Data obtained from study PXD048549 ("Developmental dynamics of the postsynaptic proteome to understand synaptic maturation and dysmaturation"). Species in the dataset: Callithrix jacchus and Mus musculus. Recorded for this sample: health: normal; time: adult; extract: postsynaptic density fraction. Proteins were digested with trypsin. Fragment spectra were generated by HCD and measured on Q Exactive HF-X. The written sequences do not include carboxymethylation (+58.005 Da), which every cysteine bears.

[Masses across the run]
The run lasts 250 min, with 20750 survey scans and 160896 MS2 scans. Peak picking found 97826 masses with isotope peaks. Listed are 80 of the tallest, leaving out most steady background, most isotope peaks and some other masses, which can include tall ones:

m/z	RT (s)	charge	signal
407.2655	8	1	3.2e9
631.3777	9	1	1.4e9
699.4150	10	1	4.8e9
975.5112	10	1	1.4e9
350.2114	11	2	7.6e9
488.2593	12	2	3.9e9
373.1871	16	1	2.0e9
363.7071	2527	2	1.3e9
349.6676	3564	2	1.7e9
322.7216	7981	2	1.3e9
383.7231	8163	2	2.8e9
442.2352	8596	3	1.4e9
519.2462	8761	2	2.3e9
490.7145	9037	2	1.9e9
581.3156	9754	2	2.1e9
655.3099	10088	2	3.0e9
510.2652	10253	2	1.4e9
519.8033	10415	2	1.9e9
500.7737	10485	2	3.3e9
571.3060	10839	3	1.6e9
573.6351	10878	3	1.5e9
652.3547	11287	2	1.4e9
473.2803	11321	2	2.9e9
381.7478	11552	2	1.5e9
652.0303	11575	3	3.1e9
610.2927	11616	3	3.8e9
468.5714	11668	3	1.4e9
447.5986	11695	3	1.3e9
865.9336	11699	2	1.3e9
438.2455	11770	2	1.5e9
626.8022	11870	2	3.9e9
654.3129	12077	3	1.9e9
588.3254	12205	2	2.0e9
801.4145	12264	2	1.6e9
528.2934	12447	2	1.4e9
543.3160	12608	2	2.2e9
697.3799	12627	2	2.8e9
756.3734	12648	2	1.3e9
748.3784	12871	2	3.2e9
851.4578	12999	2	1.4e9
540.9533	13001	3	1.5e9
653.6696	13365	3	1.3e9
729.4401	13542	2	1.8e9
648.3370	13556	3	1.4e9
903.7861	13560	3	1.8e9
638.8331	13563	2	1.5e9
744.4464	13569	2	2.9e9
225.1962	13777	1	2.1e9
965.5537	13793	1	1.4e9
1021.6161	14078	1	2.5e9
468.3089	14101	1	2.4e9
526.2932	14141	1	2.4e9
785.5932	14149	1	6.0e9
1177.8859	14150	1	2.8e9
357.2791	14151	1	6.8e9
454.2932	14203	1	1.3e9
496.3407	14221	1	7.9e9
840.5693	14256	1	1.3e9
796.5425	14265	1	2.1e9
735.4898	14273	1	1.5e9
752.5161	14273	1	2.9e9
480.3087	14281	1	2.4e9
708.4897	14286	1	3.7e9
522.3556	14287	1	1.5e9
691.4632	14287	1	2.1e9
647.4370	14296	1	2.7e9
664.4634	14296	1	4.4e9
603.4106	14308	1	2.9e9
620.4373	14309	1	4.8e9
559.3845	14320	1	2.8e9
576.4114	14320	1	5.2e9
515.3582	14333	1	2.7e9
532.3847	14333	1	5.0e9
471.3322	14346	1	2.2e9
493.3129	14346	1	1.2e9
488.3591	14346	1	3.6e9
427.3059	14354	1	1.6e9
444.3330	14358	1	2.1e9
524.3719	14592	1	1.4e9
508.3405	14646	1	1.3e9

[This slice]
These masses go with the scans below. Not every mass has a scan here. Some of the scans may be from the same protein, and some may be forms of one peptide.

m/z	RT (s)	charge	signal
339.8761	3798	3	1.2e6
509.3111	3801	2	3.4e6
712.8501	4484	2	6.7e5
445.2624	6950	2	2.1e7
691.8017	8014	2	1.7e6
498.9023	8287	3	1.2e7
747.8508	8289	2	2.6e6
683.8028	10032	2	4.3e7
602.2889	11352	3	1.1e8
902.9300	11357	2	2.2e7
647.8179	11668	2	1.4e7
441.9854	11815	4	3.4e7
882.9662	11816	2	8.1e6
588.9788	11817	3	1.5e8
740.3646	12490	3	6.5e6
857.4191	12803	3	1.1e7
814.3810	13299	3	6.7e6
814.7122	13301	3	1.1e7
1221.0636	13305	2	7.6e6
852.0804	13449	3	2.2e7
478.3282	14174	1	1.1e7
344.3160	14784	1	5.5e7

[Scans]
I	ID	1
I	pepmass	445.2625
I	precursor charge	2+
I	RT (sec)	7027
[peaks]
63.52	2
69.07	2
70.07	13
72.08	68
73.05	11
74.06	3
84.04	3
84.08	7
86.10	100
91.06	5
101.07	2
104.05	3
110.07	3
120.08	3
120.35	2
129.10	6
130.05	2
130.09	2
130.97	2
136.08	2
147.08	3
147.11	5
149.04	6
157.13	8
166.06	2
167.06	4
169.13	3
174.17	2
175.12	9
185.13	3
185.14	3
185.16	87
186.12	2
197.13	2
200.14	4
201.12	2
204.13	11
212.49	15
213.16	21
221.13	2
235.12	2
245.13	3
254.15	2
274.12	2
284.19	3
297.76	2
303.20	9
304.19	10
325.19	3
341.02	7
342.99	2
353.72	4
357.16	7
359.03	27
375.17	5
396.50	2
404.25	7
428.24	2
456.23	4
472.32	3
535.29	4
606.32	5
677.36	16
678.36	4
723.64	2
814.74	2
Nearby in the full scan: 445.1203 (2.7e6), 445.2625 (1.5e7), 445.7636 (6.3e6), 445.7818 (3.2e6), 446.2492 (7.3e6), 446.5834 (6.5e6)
Interpreted peaks: 72.08 is imm V, 74.06 is imm T, 84.08 is imm K-NH3, 86.10 is imm L/I, 104.05 is imm M, 129.10 is y1-H2O, 130.09 is y1-NH3, 147.11 is y1, 157.13 is int. IA-CO, 185.13 is int. IA, 185.16 is a2, 186.12 is y2-H2O, 201.12 is int. TV, 204.13 is y2, 213.16 is b2, 274.12 is int. AAM, 284.19 is b3, 303.20 is y3, 375.17 is int. AAMT, 404.25 is y4, 535.29 is y5, 606.32 is y6, 677.36 is y7
Peptide matches: {"VIAAMTVGK": "99%"}
Protein: AP-2 complex subunit beta (Ap2b1, Q9DBG3, Mus musculus)

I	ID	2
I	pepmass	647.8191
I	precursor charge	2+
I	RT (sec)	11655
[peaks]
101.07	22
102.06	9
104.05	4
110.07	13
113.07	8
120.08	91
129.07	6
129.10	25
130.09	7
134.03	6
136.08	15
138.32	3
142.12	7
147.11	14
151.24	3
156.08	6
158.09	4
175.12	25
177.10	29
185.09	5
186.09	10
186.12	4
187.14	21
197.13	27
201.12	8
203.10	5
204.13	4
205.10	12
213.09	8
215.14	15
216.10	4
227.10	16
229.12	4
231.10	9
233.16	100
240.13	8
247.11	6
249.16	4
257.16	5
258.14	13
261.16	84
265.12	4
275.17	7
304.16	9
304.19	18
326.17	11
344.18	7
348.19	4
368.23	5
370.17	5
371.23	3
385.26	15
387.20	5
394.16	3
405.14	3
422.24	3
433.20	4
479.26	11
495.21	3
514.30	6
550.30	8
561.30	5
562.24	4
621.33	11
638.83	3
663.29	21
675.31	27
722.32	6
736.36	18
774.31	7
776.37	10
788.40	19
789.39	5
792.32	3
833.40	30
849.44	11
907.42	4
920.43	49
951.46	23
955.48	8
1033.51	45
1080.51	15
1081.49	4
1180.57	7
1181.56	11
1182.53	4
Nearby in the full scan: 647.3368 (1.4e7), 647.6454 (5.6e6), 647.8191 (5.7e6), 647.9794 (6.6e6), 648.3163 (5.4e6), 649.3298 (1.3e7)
Interpreted peaks: 102.06 is imm E, 136.08 is imm Y, 158.09 is y1-NH3, 175.12 is y1, 187.14 is a2, 197.13 is b2-H2O, 215.14 is b2, 326.17 is b3-H2O, 344.18 is b3, 368.23 is y3-NH3, 385.26 is y3, 394.16 is int. TEY, 514.30 is y4, 675.31 is y5, 788.40 is y6, 951.46 is y7, 1080.51 is y8, 1181.56 is y9
Peptide matches: {"ITEYLCEPLR": "99%"}
Protein: AP-2 complex subunit beta (Ap2b1, Q9DBG3, Mus musculus) (or a close relative)
Looks chimeric with: IFLSGITEEER/2 at m/z 647.34, with 261.16 is b2, 433.20 is y3, 562.24 is y4, 663.29 is y5, 833.40 is y7, 1033.51 is y9

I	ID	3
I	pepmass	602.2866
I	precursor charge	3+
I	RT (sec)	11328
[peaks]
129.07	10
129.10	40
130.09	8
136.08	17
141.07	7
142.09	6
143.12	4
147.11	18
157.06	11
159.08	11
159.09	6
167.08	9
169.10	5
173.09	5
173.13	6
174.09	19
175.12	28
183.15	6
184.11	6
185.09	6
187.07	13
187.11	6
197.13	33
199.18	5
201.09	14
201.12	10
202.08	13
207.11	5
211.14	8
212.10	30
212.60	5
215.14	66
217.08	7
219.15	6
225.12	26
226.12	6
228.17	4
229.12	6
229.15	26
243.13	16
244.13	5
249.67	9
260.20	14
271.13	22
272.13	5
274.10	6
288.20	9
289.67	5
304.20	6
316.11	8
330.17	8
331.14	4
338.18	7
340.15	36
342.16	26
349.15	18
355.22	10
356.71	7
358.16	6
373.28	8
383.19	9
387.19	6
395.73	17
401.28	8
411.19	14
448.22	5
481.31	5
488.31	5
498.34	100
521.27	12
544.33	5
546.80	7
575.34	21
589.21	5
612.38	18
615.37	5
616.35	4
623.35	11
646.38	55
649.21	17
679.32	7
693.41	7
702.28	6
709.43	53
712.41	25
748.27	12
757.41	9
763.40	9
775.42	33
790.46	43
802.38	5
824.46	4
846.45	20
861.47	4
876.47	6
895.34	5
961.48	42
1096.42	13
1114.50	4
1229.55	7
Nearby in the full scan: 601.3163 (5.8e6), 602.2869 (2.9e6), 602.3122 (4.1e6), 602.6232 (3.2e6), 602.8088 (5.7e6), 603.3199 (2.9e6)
Interpreted peaks: 174.09 is a2, 175.12 is y1, 202.08 is b2, 249.67 is y4 2+, 288.20 is y2, 331.14 is b3-H2O, 349.15 is b3, 355.22 is y6 2+, 401.28 is y3, 448.22 is b4, 481.31 is y4-NH3, 498.34 is y4, 612.38 is y5, 679.32 is y11 2+, 709.43 is y6, 802.38 is y13 2+, 824.46 is y7, 1096.42 is b9, 1114.50 is y9, 1229.55 is y10
Peptide matches: {"NSFVKDCEDPNPLIR": "99%"}
Protein: AP-2 complex subunit beta (Ap2b1, Q9DBG3, Mus musculus)

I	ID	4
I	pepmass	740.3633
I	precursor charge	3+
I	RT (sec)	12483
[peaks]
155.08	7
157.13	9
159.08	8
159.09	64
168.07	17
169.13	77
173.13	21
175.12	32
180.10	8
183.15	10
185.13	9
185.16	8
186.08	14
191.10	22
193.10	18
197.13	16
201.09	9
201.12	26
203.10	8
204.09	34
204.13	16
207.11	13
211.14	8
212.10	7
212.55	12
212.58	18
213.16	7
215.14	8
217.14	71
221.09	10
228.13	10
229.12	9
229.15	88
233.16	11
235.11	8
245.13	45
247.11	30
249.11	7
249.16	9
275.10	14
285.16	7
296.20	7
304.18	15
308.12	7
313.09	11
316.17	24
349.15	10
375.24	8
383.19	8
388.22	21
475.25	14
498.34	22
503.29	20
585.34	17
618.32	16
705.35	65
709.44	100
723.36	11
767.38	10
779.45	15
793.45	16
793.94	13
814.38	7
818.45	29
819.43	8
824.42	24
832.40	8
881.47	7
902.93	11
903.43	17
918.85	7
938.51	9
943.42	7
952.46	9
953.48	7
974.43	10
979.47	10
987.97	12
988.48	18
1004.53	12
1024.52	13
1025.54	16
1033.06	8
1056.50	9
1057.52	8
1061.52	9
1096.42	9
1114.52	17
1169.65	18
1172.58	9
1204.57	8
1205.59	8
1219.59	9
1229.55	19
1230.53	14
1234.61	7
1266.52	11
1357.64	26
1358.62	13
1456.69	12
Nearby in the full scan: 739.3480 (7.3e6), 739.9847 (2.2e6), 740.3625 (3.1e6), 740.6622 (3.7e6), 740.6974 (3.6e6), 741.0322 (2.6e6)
Relative to scan 3, this peptide measures about 414.23 Da heavier. Shared peaks include scan 3's y1, y4, y6, y9 and y10.
Interpreted peaks: 175.12 is y1, 217.14 is a2, 245.13 is b2, 285.16 is int. AVN, 316.17 is b3, 349.15 is int. NSF, 375.24 is int. FVK, 498.34 is y4, 709.44 is y6, 902.93 is y15 2+, 903.43 is y15 2+ 13C, 952.46 is y16 2+, 979.47 is y17-NH3 2+, 987.97 is y17 2+, 988.48 is y17 2+ 13C, 1114.52 is y9, 1229.55 is y10, 1357.64 is y11, 1456.69 is y12
Peptide matches: {"IMAVNSFVKDCEDPNPLIR": "99%"}
Protein: AP-2 complex subunit beta (Ap2b1, Q9DBG3, Mus musculus)

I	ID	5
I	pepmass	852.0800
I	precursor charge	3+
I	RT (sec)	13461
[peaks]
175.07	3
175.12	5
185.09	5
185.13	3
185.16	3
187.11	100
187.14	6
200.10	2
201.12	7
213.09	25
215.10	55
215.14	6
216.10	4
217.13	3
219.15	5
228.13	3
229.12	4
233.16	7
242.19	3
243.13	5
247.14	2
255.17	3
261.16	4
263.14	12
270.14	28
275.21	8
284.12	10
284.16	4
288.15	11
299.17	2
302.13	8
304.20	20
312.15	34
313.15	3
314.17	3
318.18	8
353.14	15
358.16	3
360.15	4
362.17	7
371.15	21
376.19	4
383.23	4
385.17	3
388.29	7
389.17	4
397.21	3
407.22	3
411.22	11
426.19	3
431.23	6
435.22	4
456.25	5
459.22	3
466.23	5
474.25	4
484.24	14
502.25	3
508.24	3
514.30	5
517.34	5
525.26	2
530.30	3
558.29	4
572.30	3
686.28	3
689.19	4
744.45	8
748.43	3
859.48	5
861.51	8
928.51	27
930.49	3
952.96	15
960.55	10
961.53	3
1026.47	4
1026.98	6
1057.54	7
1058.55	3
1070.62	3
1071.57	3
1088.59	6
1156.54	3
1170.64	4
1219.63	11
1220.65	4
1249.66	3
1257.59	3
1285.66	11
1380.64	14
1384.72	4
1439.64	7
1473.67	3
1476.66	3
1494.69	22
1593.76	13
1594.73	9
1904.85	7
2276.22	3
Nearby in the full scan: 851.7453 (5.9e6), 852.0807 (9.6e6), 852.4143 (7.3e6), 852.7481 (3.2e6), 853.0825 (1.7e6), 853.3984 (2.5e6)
Interpreted peaks: 175.07 is int. SS, 185.09 is int. PD-CO, 187.11 is a2, 201.12 is int. SL, 213.09 is int. PD, 215.10 is b2, 215.14 is int. LE-CO, 228.13 is int. NL, 233.16 is int. LF-CO, 242.19 is int. LK, 243.13 is int. LE, 261.16 is int. LF, 270.14 is int. SSL-H2O, 275.21 is y2, 284.12 is b3-H2O, 288.15 is int. SSL, 302.13 is b3, 312.15 is int. PDV, 314.17 is int. DVV, 360.15 is int. FPD, 371.15 is b4-H2O, 388.29 is y3, 389.17 is b4, 411.22 is int. PDVV, 435.22 is int. SSLF, 459.22 is int. FPDV, 474.25 is a5, 484.24 is b5-H2O, 502.25 is b5, 517.34 is y4, 525.26 is int. PDVVN, 686.28 is int. PDVVNC, 744.45 is y6, 859.48 is y7, 952.96 is y16 2+, 960.55 is y8, 1026.47 is y17 2+, 1026.98 is y17 2+ 13C, 1071.57 is y9-NH3, 1088.59 is y9, 1156.54 is b11-NH3, 1219.63 is y10, 1380.64 is y11, 1476.66 is y12-H2O, 1494.69 is y12, 1593.76 is y13
Peptide matches: {"DVSSLFPDVVNCMQTDNLELKK selected as M+1": "99%"}
Protein: AP-2 complex subunit beta (Ap2b1, Q9DBG3, Mus musculus)

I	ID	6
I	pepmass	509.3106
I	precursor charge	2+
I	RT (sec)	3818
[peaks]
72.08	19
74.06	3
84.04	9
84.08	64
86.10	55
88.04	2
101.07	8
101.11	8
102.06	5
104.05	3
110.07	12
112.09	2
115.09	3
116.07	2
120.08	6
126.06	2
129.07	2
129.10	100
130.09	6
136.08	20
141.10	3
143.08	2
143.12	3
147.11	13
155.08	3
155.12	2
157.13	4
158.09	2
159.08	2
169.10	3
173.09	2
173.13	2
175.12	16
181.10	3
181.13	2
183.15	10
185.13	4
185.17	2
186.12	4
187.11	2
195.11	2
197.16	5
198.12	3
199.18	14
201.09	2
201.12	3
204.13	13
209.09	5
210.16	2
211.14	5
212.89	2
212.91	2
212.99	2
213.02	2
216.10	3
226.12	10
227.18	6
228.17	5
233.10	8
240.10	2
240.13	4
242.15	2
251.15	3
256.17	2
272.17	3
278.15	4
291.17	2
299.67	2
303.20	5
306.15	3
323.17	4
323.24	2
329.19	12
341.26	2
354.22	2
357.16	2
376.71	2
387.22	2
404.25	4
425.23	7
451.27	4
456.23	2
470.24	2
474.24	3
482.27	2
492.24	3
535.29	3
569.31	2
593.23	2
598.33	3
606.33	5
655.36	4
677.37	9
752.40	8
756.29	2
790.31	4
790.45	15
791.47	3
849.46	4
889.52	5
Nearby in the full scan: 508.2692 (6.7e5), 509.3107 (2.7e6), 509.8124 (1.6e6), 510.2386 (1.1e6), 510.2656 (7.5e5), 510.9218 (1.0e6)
Relative to scan 1, this peptide measures about 128.10 Da heavier. The peaks in common include scan 1's y1, y2, y3, y4, y5, y6 and y7. Moved by the same mass: scan 1's b2 to 341.26 (b3 here).
Interpreted peaks: 72.08 is imm V, 74.06 is imm T, 84.08 is imm K-NH3, 86.10 is imm L/I, 101.11 is a1, 104.05 is imm M, 129.10 is y1-H2O, 130.09 is y1-NH3, 147.11 is y1, 186.12 is y2-H2O, 187.11 is y2-NH3, 204.13 is y2, 210.16 is b2-H2O, 211.14 is b2-NH3, 228.17 is b2, 256.17 is int. IAA, 303.20 is y3, 323.24 is b3-H2O, 341.26 is b3, 387.22 is y8-NH3 2+, 404.25 is y4, 535.29 is y5, 606.33 is y6, 677.37 is y7, 790.45 is y8, 889.52 is y9
Peptide matches: {"KVIAAMTVGK": "99%"}
Protein: AP-2 complex subunit beta (Ap2b1, Q9DBG3, Mus musculus)

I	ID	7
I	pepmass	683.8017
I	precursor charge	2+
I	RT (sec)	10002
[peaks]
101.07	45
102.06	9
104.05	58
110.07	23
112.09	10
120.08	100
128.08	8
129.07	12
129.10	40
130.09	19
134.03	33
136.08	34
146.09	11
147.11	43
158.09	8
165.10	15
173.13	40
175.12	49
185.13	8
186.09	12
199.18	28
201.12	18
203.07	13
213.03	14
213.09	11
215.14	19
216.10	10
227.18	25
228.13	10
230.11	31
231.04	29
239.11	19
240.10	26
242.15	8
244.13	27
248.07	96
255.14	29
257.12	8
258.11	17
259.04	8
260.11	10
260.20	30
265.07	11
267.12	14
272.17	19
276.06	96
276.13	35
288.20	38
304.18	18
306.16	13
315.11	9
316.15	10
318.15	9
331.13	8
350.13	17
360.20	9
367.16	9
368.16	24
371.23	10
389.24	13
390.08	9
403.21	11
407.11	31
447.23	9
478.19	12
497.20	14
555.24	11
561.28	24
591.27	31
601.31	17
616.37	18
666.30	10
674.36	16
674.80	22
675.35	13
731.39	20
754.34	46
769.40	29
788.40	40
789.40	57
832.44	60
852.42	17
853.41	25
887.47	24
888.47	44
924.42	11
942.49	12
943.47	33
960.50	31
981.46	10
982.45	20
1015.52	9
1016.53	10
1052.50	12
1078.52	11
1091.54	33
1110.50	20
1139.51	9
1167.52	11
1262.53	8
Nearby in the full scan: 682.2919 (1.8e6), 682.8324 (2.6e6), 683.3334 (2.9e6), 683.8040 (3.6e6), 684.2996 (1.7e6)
Interpreted peaks: 101.07 is imm Q, 102.06 is imm E, 104.05 is imm M, 129.10 is y1-H2O, 130.09 is y1-NH3, 147.11 is y1, 248.07 is a2, 259.04 is b2-NH3, 260.20 is y2, 276.06 is b2, 331.13 is int. TDN, 371.23 is y3-H2O, 389.24 is y3, 390.08 is b3-NH3, 407.11 is b3, 616.37 is y5, 731.39 is y6, 832.44 is y7, 942.49 is y8-H2O, 943.47 is y8-NH3, 960.50 is y8, 1091.54 is y9
Peptide matches: {"NCMQTDNLELK": "99%"}
Protein: AP-2 complex subunit beta (Ap2b1, Q9DBG3, Mus musculus) (or a close relative)

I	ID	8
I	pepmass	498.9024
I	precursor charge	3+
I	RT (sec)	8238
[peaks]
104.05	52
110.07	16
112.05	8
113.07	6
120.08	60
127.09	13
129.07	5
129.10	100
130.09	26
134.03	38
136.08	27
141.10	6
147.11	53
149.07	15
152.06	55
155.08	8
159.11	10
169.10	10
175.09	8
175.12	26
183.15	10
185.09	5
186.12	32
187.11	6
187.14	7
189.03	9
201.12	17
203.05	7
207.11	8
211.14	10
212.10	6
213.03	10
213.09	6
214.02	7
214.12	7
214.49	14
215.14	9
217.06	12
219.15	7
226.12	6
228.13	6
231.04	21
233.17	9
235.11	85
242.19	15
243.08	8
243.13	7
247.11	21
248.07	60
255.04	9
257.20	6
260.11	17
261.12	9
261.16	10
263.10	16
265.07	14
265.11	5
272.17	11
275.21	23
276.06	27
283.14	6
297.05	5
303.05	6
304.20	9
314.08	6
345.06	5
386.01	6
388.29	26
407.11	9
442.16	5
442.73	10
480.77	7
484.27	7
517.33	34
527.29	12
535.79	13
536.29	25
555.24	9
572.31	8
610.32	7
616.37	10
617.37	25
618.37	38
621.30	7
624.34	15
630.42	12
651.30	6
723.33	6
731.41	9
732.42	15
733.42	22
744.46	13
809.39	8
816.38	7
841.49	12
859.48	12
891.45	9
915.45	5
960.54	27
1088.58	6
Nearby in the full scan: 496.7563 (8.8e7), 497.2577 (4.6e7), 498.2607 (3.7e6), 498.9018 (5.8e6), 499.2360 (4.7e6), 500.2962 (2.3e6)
Against scan 7, the neutral mass is about 128.10 Da heavier. The peaks in common include scan 7's b2, b3 and y1. Shifted by that mass: scan 7's y2 to 388.29 (y3 here), y3 to 517.33 (y4 here), y5 to 744.46 (y6 here), y6 to 859.48 (y7 here), y7 to 960.54 (y8 here).
Interpreted peaks: 104.05 is imm M, 129.10 is y1-H2O, 130.09 is y1-NH3, 147.11 is y1, 248.07 is a2, 257.20 is y2-H2O, 275.21 is y2, 276.06 is b2, 388.29 is y3, 407.11 is b3, 480.77 is y8 2+, 517.33 is y4, 535.79 is y9-H2O 2+, 536.29 is y9-NH3 2+, 610.32 is y10 2+, 630.42 is y5, 744.46 is y6, 859.48 is y7, 960.54 is y8
Peptide matches: {"NCMQTDNLELKK": "99%"}
Protein: AP-2 complex subunit beta (Ap2b1, Q9DBG3, Mus musculus) (or a close relative)

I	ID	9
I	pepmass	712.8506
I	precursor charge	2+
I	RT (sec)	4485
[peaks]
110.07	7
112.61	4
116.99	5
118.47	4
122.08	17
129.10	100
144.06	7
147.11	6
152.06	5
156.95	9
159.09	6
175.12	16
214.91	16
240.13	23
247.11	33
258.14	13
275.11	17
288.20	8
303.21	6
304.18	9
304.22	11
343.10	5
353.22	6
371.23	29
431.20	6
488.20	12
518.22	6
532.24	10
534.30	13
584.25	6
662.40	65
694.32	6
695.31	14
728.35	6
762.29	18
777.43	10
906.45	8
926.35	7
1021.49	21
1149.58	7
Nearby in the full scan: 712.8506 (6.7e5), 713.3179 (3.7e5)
Interpreted peaks: 129.10 is y1-H2O, 147.11 is y1, 247.11 is a2, 275.11 is b2, 303.21 is y2, 488.20 is int. KDED, 518.22 is b4, 662.40 is y5, 762.29 is b6, 777.43 is y6, 906.45 is y7, 1021.49 is y8, 1149.58 is y9
Peptide matches: {"CLKDEDPYVRK selected as M+1": "99%"}
Protein: AP-2 complex subunit beta (Ap2b1, Q9DBG3, Mus musculus) (or a close relative)

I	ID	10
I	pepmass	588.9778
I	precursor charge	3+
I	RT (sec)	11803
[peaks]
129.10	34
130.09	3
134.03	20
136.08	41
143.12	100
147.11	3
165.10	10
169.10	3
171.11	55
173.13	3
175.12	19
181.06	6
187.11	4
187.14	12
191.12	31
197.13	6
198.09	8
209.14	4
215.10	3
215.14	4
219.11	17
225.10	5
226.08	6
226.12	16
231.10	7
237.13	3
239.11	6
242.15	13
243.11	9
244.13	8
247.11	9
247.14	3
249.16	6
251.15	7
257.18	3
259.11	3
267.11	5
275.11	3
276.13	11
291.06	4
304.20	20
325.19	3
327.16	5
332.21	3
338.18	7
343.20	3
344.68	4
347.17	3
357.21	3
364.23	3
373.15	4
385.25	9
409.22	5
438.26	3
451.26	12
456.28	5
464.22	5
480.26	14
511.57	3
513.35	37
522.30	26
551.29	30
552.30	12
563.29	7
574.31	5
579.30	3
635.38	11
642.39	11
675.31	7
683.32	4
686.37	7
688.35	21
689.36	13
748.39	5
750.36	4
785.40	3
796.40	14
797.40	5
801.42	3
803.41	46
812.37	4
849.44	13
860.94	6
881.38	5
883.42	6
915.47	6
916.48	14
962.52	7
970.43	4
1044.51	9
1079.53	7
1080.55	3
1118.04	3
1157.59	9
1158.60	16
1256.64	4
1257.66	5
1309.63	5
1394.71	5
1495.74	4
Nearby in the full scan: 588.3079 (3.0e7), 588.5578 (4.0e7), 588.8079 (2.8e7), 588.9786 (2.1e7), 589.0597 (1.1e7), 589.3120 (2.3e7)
Interpreted peaks: 129.10 is y1-H2O, 130.09 is y1-NH3, 136.08 is imm Y, 147.11 is y1, 187.11 is a2, 215.10 is b2, 257.18 is y4 2+, 325.19 is b3-H2O, 343.20 is b3, 357.21 is int. DKI, 438.26 is b4-H2O, 456.28 is b4, 513.35 is y4, 642.39 is y5, 675.31 is b11 2+, 686.37 is b6, 785.40 is y6-H2O, 803.41 is y6, 849.44 is b7, 916.48 is y7, 962.52 is b8, 1309.63 is y10
Peptide matches: {"VDKITEYLCEPLRK": "99%"}
Protein: AP-2 complex subunit beta (Ap2b1, Q9DBG3, Mus musculus) (or a close relative)

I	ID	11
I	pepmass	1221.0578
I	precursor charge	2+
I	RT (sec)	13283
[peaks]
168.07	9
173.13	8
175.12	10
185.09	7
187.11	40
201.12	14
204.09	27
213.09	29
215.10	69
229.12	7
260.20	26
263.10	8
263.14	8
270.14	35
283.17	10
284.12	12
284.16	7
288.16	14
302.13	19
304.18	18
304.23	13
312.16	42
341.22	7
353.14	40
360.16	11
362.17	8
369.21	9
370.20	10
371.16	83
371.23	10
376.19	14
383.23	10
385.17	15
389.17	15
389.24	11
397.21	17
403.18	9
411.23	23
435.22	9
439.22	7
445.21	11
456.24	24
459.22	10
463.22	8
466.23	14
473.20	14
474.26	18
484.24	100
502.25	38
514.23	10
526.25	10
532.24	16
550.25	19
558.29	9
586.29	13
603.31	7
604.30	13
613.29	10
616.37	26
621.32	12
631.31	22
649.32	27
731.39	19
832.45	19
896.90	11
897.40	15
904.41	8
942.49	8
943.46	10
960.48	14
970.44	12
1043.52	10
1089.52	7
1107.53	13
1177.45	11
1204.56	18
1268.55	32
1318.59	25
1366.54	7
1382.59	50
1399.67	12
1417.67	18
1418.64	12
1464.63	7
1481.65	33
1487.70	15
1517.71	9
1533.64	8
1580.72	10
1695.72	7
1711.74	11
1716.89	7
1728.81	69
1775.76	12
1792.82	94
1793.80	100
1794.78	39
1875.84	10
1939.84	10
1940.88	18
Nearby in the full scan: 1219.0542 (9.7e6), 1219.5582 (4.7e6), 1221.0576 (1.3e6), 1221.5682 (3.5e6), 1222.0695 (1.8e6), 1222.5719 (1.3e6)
Against scan 7, the neutral mass is about 1074.51 Da heavier. The peaks in common include scan 7's y2, y3, y5, y6 and y7.
Interpreted peaks: 173.13 is int. SL-CO, 185.09 is int. PD-CO, 187.11 is a2, 201.12 is int. SL, 213.09 is int. PD, 215.10 is b2, 260.20 is y2, 270.14 is int. SSL-H2O, 284.12 is b3-H2O, 288.16 is int. SSL, 302.13 is b3, 312.16 is int. PDV, 360.16 is int. FPD, 371.16 is b4-H2O, 371.23 is y3-H2O, 389.17 is b4, 389.24 is y3, 411.23 is int. PDVV, 435.22 is int. SSLF, 459.22 is int. FPDV, 484.24 is b5-H2O, 502.25 is b5, 616.37 is y5, 621.32 is a6, 631.31 is b6-H2O, 649.32 is b6, 731.39 is y6, 832.45 is y7, 896.90 is y15 2+, 942.49 is y8-H2O, 943.46 is y8-NH3, 960.48 is b9, 970.44 is y16 2+, 1089.52 is y9-H2O, 1107.53 is y9, 1268.55 is y10, 1318.59 is y11-CH4SO, 1382.59 is y11, 1417.67 is y12-CH4SO, 1464.63 is b13-NH3, 1481.65 is b13, 1580.72 is y13, 1728.81 is y15-CH4SO, 1775.76 is y15-NH3, 1792.82 is y15, 1939.84 is b17
Peptide matches: {"DVSSLFPDVVNCM(+15.99)QTDNLELK": "90%"}
Protein: AP-2 complex subunit beta (Ap2b1, Q9DBG3, Mus musculus)

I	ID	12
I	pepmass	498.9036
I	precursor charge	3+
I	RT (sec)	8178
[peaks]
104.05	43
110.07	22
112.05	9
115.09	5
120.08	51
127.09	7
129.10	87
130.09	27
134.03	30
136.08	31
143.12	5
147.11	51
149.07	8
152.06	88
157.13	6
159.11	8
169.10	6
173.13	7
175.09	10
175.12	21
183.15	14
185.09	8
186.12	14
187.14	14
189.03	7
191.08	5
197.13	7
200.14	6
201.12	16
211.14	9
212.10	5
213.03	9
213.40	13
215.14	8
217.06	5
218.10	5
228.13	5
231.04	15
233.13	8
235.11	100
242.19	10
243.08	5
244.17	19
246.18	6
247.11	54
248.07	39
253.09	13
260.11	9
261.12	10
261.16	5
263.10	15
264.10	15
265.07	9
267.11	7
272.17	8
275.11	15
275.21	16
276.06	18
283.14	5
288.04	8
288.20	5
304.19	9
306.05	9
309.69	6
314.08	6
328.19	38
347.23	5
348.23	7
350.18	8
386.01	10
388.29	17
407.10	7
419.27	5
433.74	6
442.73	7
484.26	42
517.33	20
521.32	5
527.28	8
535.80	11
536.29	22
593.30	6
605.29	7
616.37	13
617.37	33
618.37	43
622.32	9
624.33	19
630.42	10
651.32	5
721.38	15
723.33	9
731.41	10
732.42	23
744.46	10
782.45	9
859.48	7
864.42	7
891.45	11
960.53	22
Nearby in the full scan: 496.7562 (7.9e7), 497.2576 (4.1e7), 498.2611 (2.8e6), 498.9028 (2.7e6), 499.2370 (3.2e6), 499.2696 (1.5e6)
The same precursor as scan 8. The peaks in common include scan 8's y1, y2, y3, y4, y5, y6, y7 and y8.
Interpreted peaks: 104.05 is imm M, 129.10 is y1-H2O, 130.09 is y1-NH3, 147.11 is y1, 248.07 is a2, 275.21 is y2, 276.06 is b2, 388.29 is y3, 407.10 is b3, 517.33 is y4, 535.80 is y9-H2O 2+, 536.29 is y9-NH3 2+, 630.42 is y5, 744.46 is y6, 859.48 is y7, 960.53 is y8
Peptide matches: {"NCMQTDNLELKK": "99%"}
Protein: AP-2 complex subunit beta (Ap2b1, Q9DBG3, Mus musculus) (or a close relative)

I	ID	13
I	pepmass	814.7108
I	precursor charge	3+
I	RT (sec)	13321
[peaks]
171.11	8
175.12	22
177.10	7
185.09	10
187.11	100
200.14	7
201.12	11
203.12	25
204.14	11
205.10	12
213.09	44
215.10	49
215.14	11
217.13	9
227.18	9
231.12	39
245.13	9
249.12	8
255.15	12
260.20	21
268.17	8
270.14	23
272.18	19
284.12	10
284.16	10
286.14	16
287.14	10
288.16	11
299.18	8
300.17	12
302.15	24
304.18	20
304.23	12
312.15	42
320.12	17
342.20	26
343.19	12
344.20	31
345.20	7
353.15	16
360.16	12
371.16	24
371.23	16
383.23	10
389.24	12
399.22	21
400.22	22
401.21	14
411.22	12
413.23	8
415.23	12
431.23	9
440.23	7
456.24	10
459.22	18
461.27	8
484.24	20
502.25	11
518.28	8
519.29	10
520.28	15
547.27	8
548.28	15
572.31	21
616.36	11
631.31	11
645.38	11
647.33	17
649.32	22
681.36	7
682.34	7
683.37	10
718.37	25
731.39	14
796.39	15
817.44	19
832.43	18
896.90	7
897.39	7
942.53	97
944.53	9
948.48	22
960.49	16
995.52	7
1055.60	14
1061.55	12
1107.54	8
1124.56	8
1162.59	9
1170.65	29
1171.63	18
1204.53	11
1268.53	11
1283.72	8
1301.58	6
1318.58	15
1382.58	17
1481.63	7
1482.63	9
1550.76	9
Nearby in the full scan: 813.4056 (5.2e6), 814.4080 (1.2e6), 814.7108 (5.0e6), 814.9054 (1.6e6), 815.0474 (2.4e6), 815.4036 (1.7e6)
Interpreted peaks: 187.11 is a2, 215.10 is b2, 260.20 is y2, 270.14 is int. SSL-H2O, 284.12 is b3-H2O, 288.16 is int. SSL, 300.17 is y5-NH3 2+, 312.15 is int. PDV, 360.16 is int. FPD, 371.16 is b4-H2O, 371.23 is y3-H2O, 389.24 is y3, 411.22 is int. PDVV, 459.22 is int. FPDV, 484.24 is b5-H2O, 502.25 is b5, 616.36 is y5, 631.31 is b6-H2O, 649.32 is b6, 731.39 is y6, 832.43 is y7, 896.90 is y15 2+, 960.49 is y8, 1107.54 is y9, 1268.53 is y10, 1318.58 is y11-CH4SO, 1382.58 is y11, 1481.63 is b13, 1482.63 is b13 13C
Peptide matches: {"DVSSLFPDVVNCM(+15.99)QTDNLELK selected as M+1": "98%"}
Protein: AP-2 complex subunit beta (Ap2b1, Q9DBG3, Mus musculus)

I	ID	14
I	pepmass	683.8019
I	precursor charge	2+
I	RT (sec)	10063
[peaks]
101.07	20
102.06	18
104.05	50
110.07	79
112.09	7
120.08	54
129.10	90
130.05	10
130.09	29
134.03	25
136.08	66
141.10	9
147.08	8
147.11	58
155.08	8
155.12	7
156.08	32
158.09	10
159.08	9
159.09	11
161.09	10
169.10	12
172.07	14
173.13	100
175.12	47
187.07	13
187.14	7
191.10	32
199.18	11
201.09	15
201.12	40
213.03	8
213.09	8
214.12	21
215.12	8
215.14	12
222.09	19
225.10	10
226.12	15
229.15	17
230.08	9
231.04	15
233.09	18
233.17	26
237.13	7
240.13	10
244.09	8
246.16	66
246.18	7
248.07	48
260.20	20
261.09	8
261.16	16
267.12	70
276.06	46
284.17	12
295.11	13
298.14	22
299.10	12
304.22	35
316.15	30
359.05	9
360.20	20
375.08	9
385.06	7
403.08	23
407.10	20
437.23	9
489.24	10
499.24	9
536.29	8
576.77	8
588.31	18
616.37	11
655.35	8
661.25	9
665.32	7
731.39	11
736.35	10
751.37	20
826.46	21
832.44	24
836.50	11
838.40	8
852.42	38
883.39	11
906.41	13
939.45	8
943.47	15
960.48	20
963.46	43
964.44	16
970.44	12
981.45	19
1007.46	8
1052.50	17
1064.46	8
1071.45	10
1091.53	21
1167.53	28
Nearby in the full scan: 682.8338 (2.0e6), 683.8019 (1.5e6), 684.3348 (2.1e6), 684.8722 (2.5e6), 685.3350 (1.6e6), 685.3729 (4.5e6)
Same precursor as scan 7. Shared peaks include scan 7's b2, b3, y1, y2, y5, y6, y7 and y9.
Interpreted peaks: 101.07 is imm Q, 102.06 is imm E, 104.05 is imm M, 129.10 is y1-H2O, 130.09 is y1-NH3, 147.11 is y1, 248.07 is a2, 260.20 is y2, 276.06 is b2, 407.10 is b3, 616.37 is y5, 731.39 is y6, 832.44 is y7, 943.47 is y8-NH3, 1091.53 is y9
Peptide matches: {"NCMQTDNLELK": "99%"}
Protein: AP-2 complex subunit beta (Ap2b1, Q9DBG3, Mus musculus) (or a close relative)

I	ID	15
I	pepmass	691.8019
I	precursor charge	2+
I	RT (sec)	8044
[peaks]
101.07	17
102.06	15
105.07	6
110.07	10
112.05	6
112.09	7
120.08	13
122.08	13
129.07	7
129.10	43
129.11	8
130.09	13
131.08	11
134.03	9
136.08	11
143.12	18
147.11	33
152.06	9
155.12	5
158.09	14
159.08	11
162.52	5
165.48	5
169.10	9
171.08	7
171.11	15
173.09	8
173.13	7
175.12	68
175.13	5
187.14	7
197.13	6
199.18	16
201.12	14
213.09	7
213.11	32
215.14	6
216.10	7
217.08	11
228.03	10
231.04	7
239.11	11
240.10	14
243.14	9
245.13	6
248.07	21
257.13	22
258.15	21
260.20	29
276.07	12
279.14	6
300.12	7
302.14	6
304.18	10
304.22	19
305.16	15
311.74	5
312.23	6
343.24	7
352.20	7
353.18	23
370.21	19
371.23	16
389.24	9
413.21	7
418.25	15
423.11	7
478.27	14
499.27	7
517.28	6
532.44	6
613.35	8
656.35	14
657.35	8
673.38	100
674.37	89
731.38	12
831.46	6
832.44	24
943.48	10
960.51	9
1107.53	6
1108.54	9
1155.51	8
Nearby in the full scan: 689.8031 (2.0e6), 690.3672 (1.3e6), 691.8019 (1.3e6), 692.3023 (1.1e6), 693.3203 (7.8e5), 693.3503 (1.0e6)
Compared with scan 14, this peptide measures about 16.00 Da heavier. The peaks in common include that scan's b2, y1, y2, y6 and y7. Moved by the same mass: that scan's b3 to 423.11, y9 to 1107.53.
Interpreted peaks: 101.07 is imm Q, 102.06 is imm E, 129.10 is y1-H2O, 130.09 is y1-NH3, 147.11 is y1, 248.07 is a2, 260.20 is y2, 276.07 is b2, 371.23 is y3-H2O, 389.24 is y3, 423.11 is b3, 731.38 is y6, 832.44 is y7, 943.48 is y8-NH3, 960.51 is y8, 1107.53 is y9
Peptide matches: {"NCM(+15.99)QTDNLELK": "99%"}
Protein: AP-2 complex subunit beta (Ap2b1, Q9DBG3, Mus musculus) (or a close relative)

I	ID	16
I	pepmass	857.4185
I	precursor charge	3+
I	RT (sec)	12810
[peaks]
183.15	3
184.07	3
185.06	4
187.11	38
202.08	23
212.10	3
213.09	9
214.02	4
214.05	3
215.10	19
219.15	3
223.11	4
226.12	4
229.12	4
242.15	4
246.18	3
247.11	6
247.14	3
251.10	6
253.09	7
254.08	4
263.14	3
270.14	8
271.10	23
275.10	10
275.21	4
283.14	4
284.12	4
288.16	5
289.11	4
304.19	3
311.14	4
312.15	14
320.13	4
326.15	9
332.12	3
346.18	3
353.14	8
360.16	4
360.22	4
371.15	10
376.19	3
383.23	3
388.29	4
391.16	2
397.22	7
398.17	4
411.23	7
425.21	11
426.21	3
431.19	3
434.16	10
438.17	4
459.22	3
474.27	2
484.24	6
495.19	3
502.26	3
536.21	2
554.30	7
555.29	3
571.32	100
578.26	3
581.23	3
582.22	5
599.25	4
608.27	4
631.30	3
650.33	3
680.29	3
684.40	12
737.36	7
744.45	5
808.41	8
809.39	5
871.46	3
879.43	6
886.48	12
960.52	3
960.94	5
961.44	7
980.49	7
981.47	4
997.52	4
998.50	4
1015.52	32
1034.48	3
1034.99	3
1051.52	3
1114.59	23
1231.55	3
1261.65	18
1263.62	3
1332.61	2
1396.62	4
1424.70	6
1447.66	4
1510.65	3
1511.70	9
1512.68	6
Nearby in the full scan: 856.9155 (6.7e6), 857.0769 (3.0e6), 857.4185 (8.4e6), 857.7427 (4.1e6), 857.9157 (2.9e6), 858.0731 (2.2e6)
Interpreted peaks: 187.11 is a2, 215.10 is b2, 275.21 is y2, 284.12 is b3-H2O, 371.15 is b4-H2O, 388.29 is y3, 484.24 is b5-H2O, 502.26 is b5, 631.30 is b6-H2O, 744.45 is y6, 960.52 is y8, 960.94 is y16 2+, 961.44 is y16 2+ 13C, 1034.48 is y17 2+, 1396.62 is y11, 1510.65 is y12
Peptide matches: {"DVSSLFPDVVNCM(+15.99)QTDNLELKK selected as M+1": "80%"}
Protein: AP-2 complex subunit beta (Ap2b1, Q9DBG3, Mus musculus), if the peptide is right

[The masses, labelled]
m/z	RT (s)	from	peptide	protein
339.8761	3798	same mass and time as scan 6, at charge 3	KVIAAMTVGK	Ap2b1
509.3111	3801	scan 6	KVIAAMTVGK	Ap2b1
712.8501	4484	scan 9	CLKDEDPYVRK selected as M+1	Ap2b1 (or a close relative)
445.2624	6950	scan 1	VIAAMTVGK	Ap2b1
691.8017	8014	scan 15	NCM(+15.99)QTDNLELK	Ap2b1 (or a close relative)
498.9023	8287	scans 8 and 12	NCMQTDNLELKK	Ap2b1 (or a close relative)
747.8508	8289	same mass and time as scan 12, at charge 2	NCMQTDNLELKK	Ap2b1 (or a close relative)
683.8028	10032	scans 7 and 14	NCMQTDNLELK	Ap2b1 (or a close relative)
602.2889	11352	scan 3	NSFVKDCEDPNPLIR	Ap2b1
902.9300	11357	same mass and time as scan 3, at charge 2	NSFVKDCEDPNPLIR	Ap2b1
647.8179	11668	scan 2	ITEYLCEPLR	Ap2b1 (or a close relative)
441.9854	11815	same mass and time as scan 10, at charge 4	VDKITEYLCEPLRK	Ap2b1 (or a close relative)
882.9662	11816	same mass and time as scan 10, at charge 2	VDKITEYLCEPLRK	Ap2b1 (or a close relative)
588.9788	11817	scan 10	VDKITEYLCEPLRK	Ap2b1 (or a close relative)
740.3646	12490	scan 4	IMAVNSFVKDCEDPNPLIR	Ap2b1
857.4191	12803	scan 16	DVSSLFPDVVNCM(+15.99)QTDNLELKK selected as M+1 (uncertain)	Ap2b1, if the peptide is right
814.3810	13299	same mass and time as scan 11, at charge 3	DVSSLFPDVVNCM(+15.99)QTDNLELK	Ap2b1
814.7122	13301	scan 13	DVSSLFPDVVNCM(+15.99)QTDNLELK selected as M+1	Ap2b1
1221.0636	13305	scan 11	DVSSLFPDVVNCM(+15.99)QTDNLELK	Ap2b1
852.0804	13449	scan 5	DVSSLFPDVVNCMQTDNLELKK selected as M+1	Ap2b1
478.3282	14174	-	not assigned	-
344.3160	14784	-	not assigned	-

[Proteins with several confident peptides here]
- Scans 1, 2, 3, 4, 5, 6, 7, 8, 9, 10, 11, 12, 13, 14 and 15: 11 peptides of AP-2 complex subunit beta (Ap2b1, Q9DBG3, Mus musculus). These scans cover residues 36-67, 85-103 and 115-139 of its 937 residues. 5 of the peptides could also come from a close relative. Scan 16 may belong here too.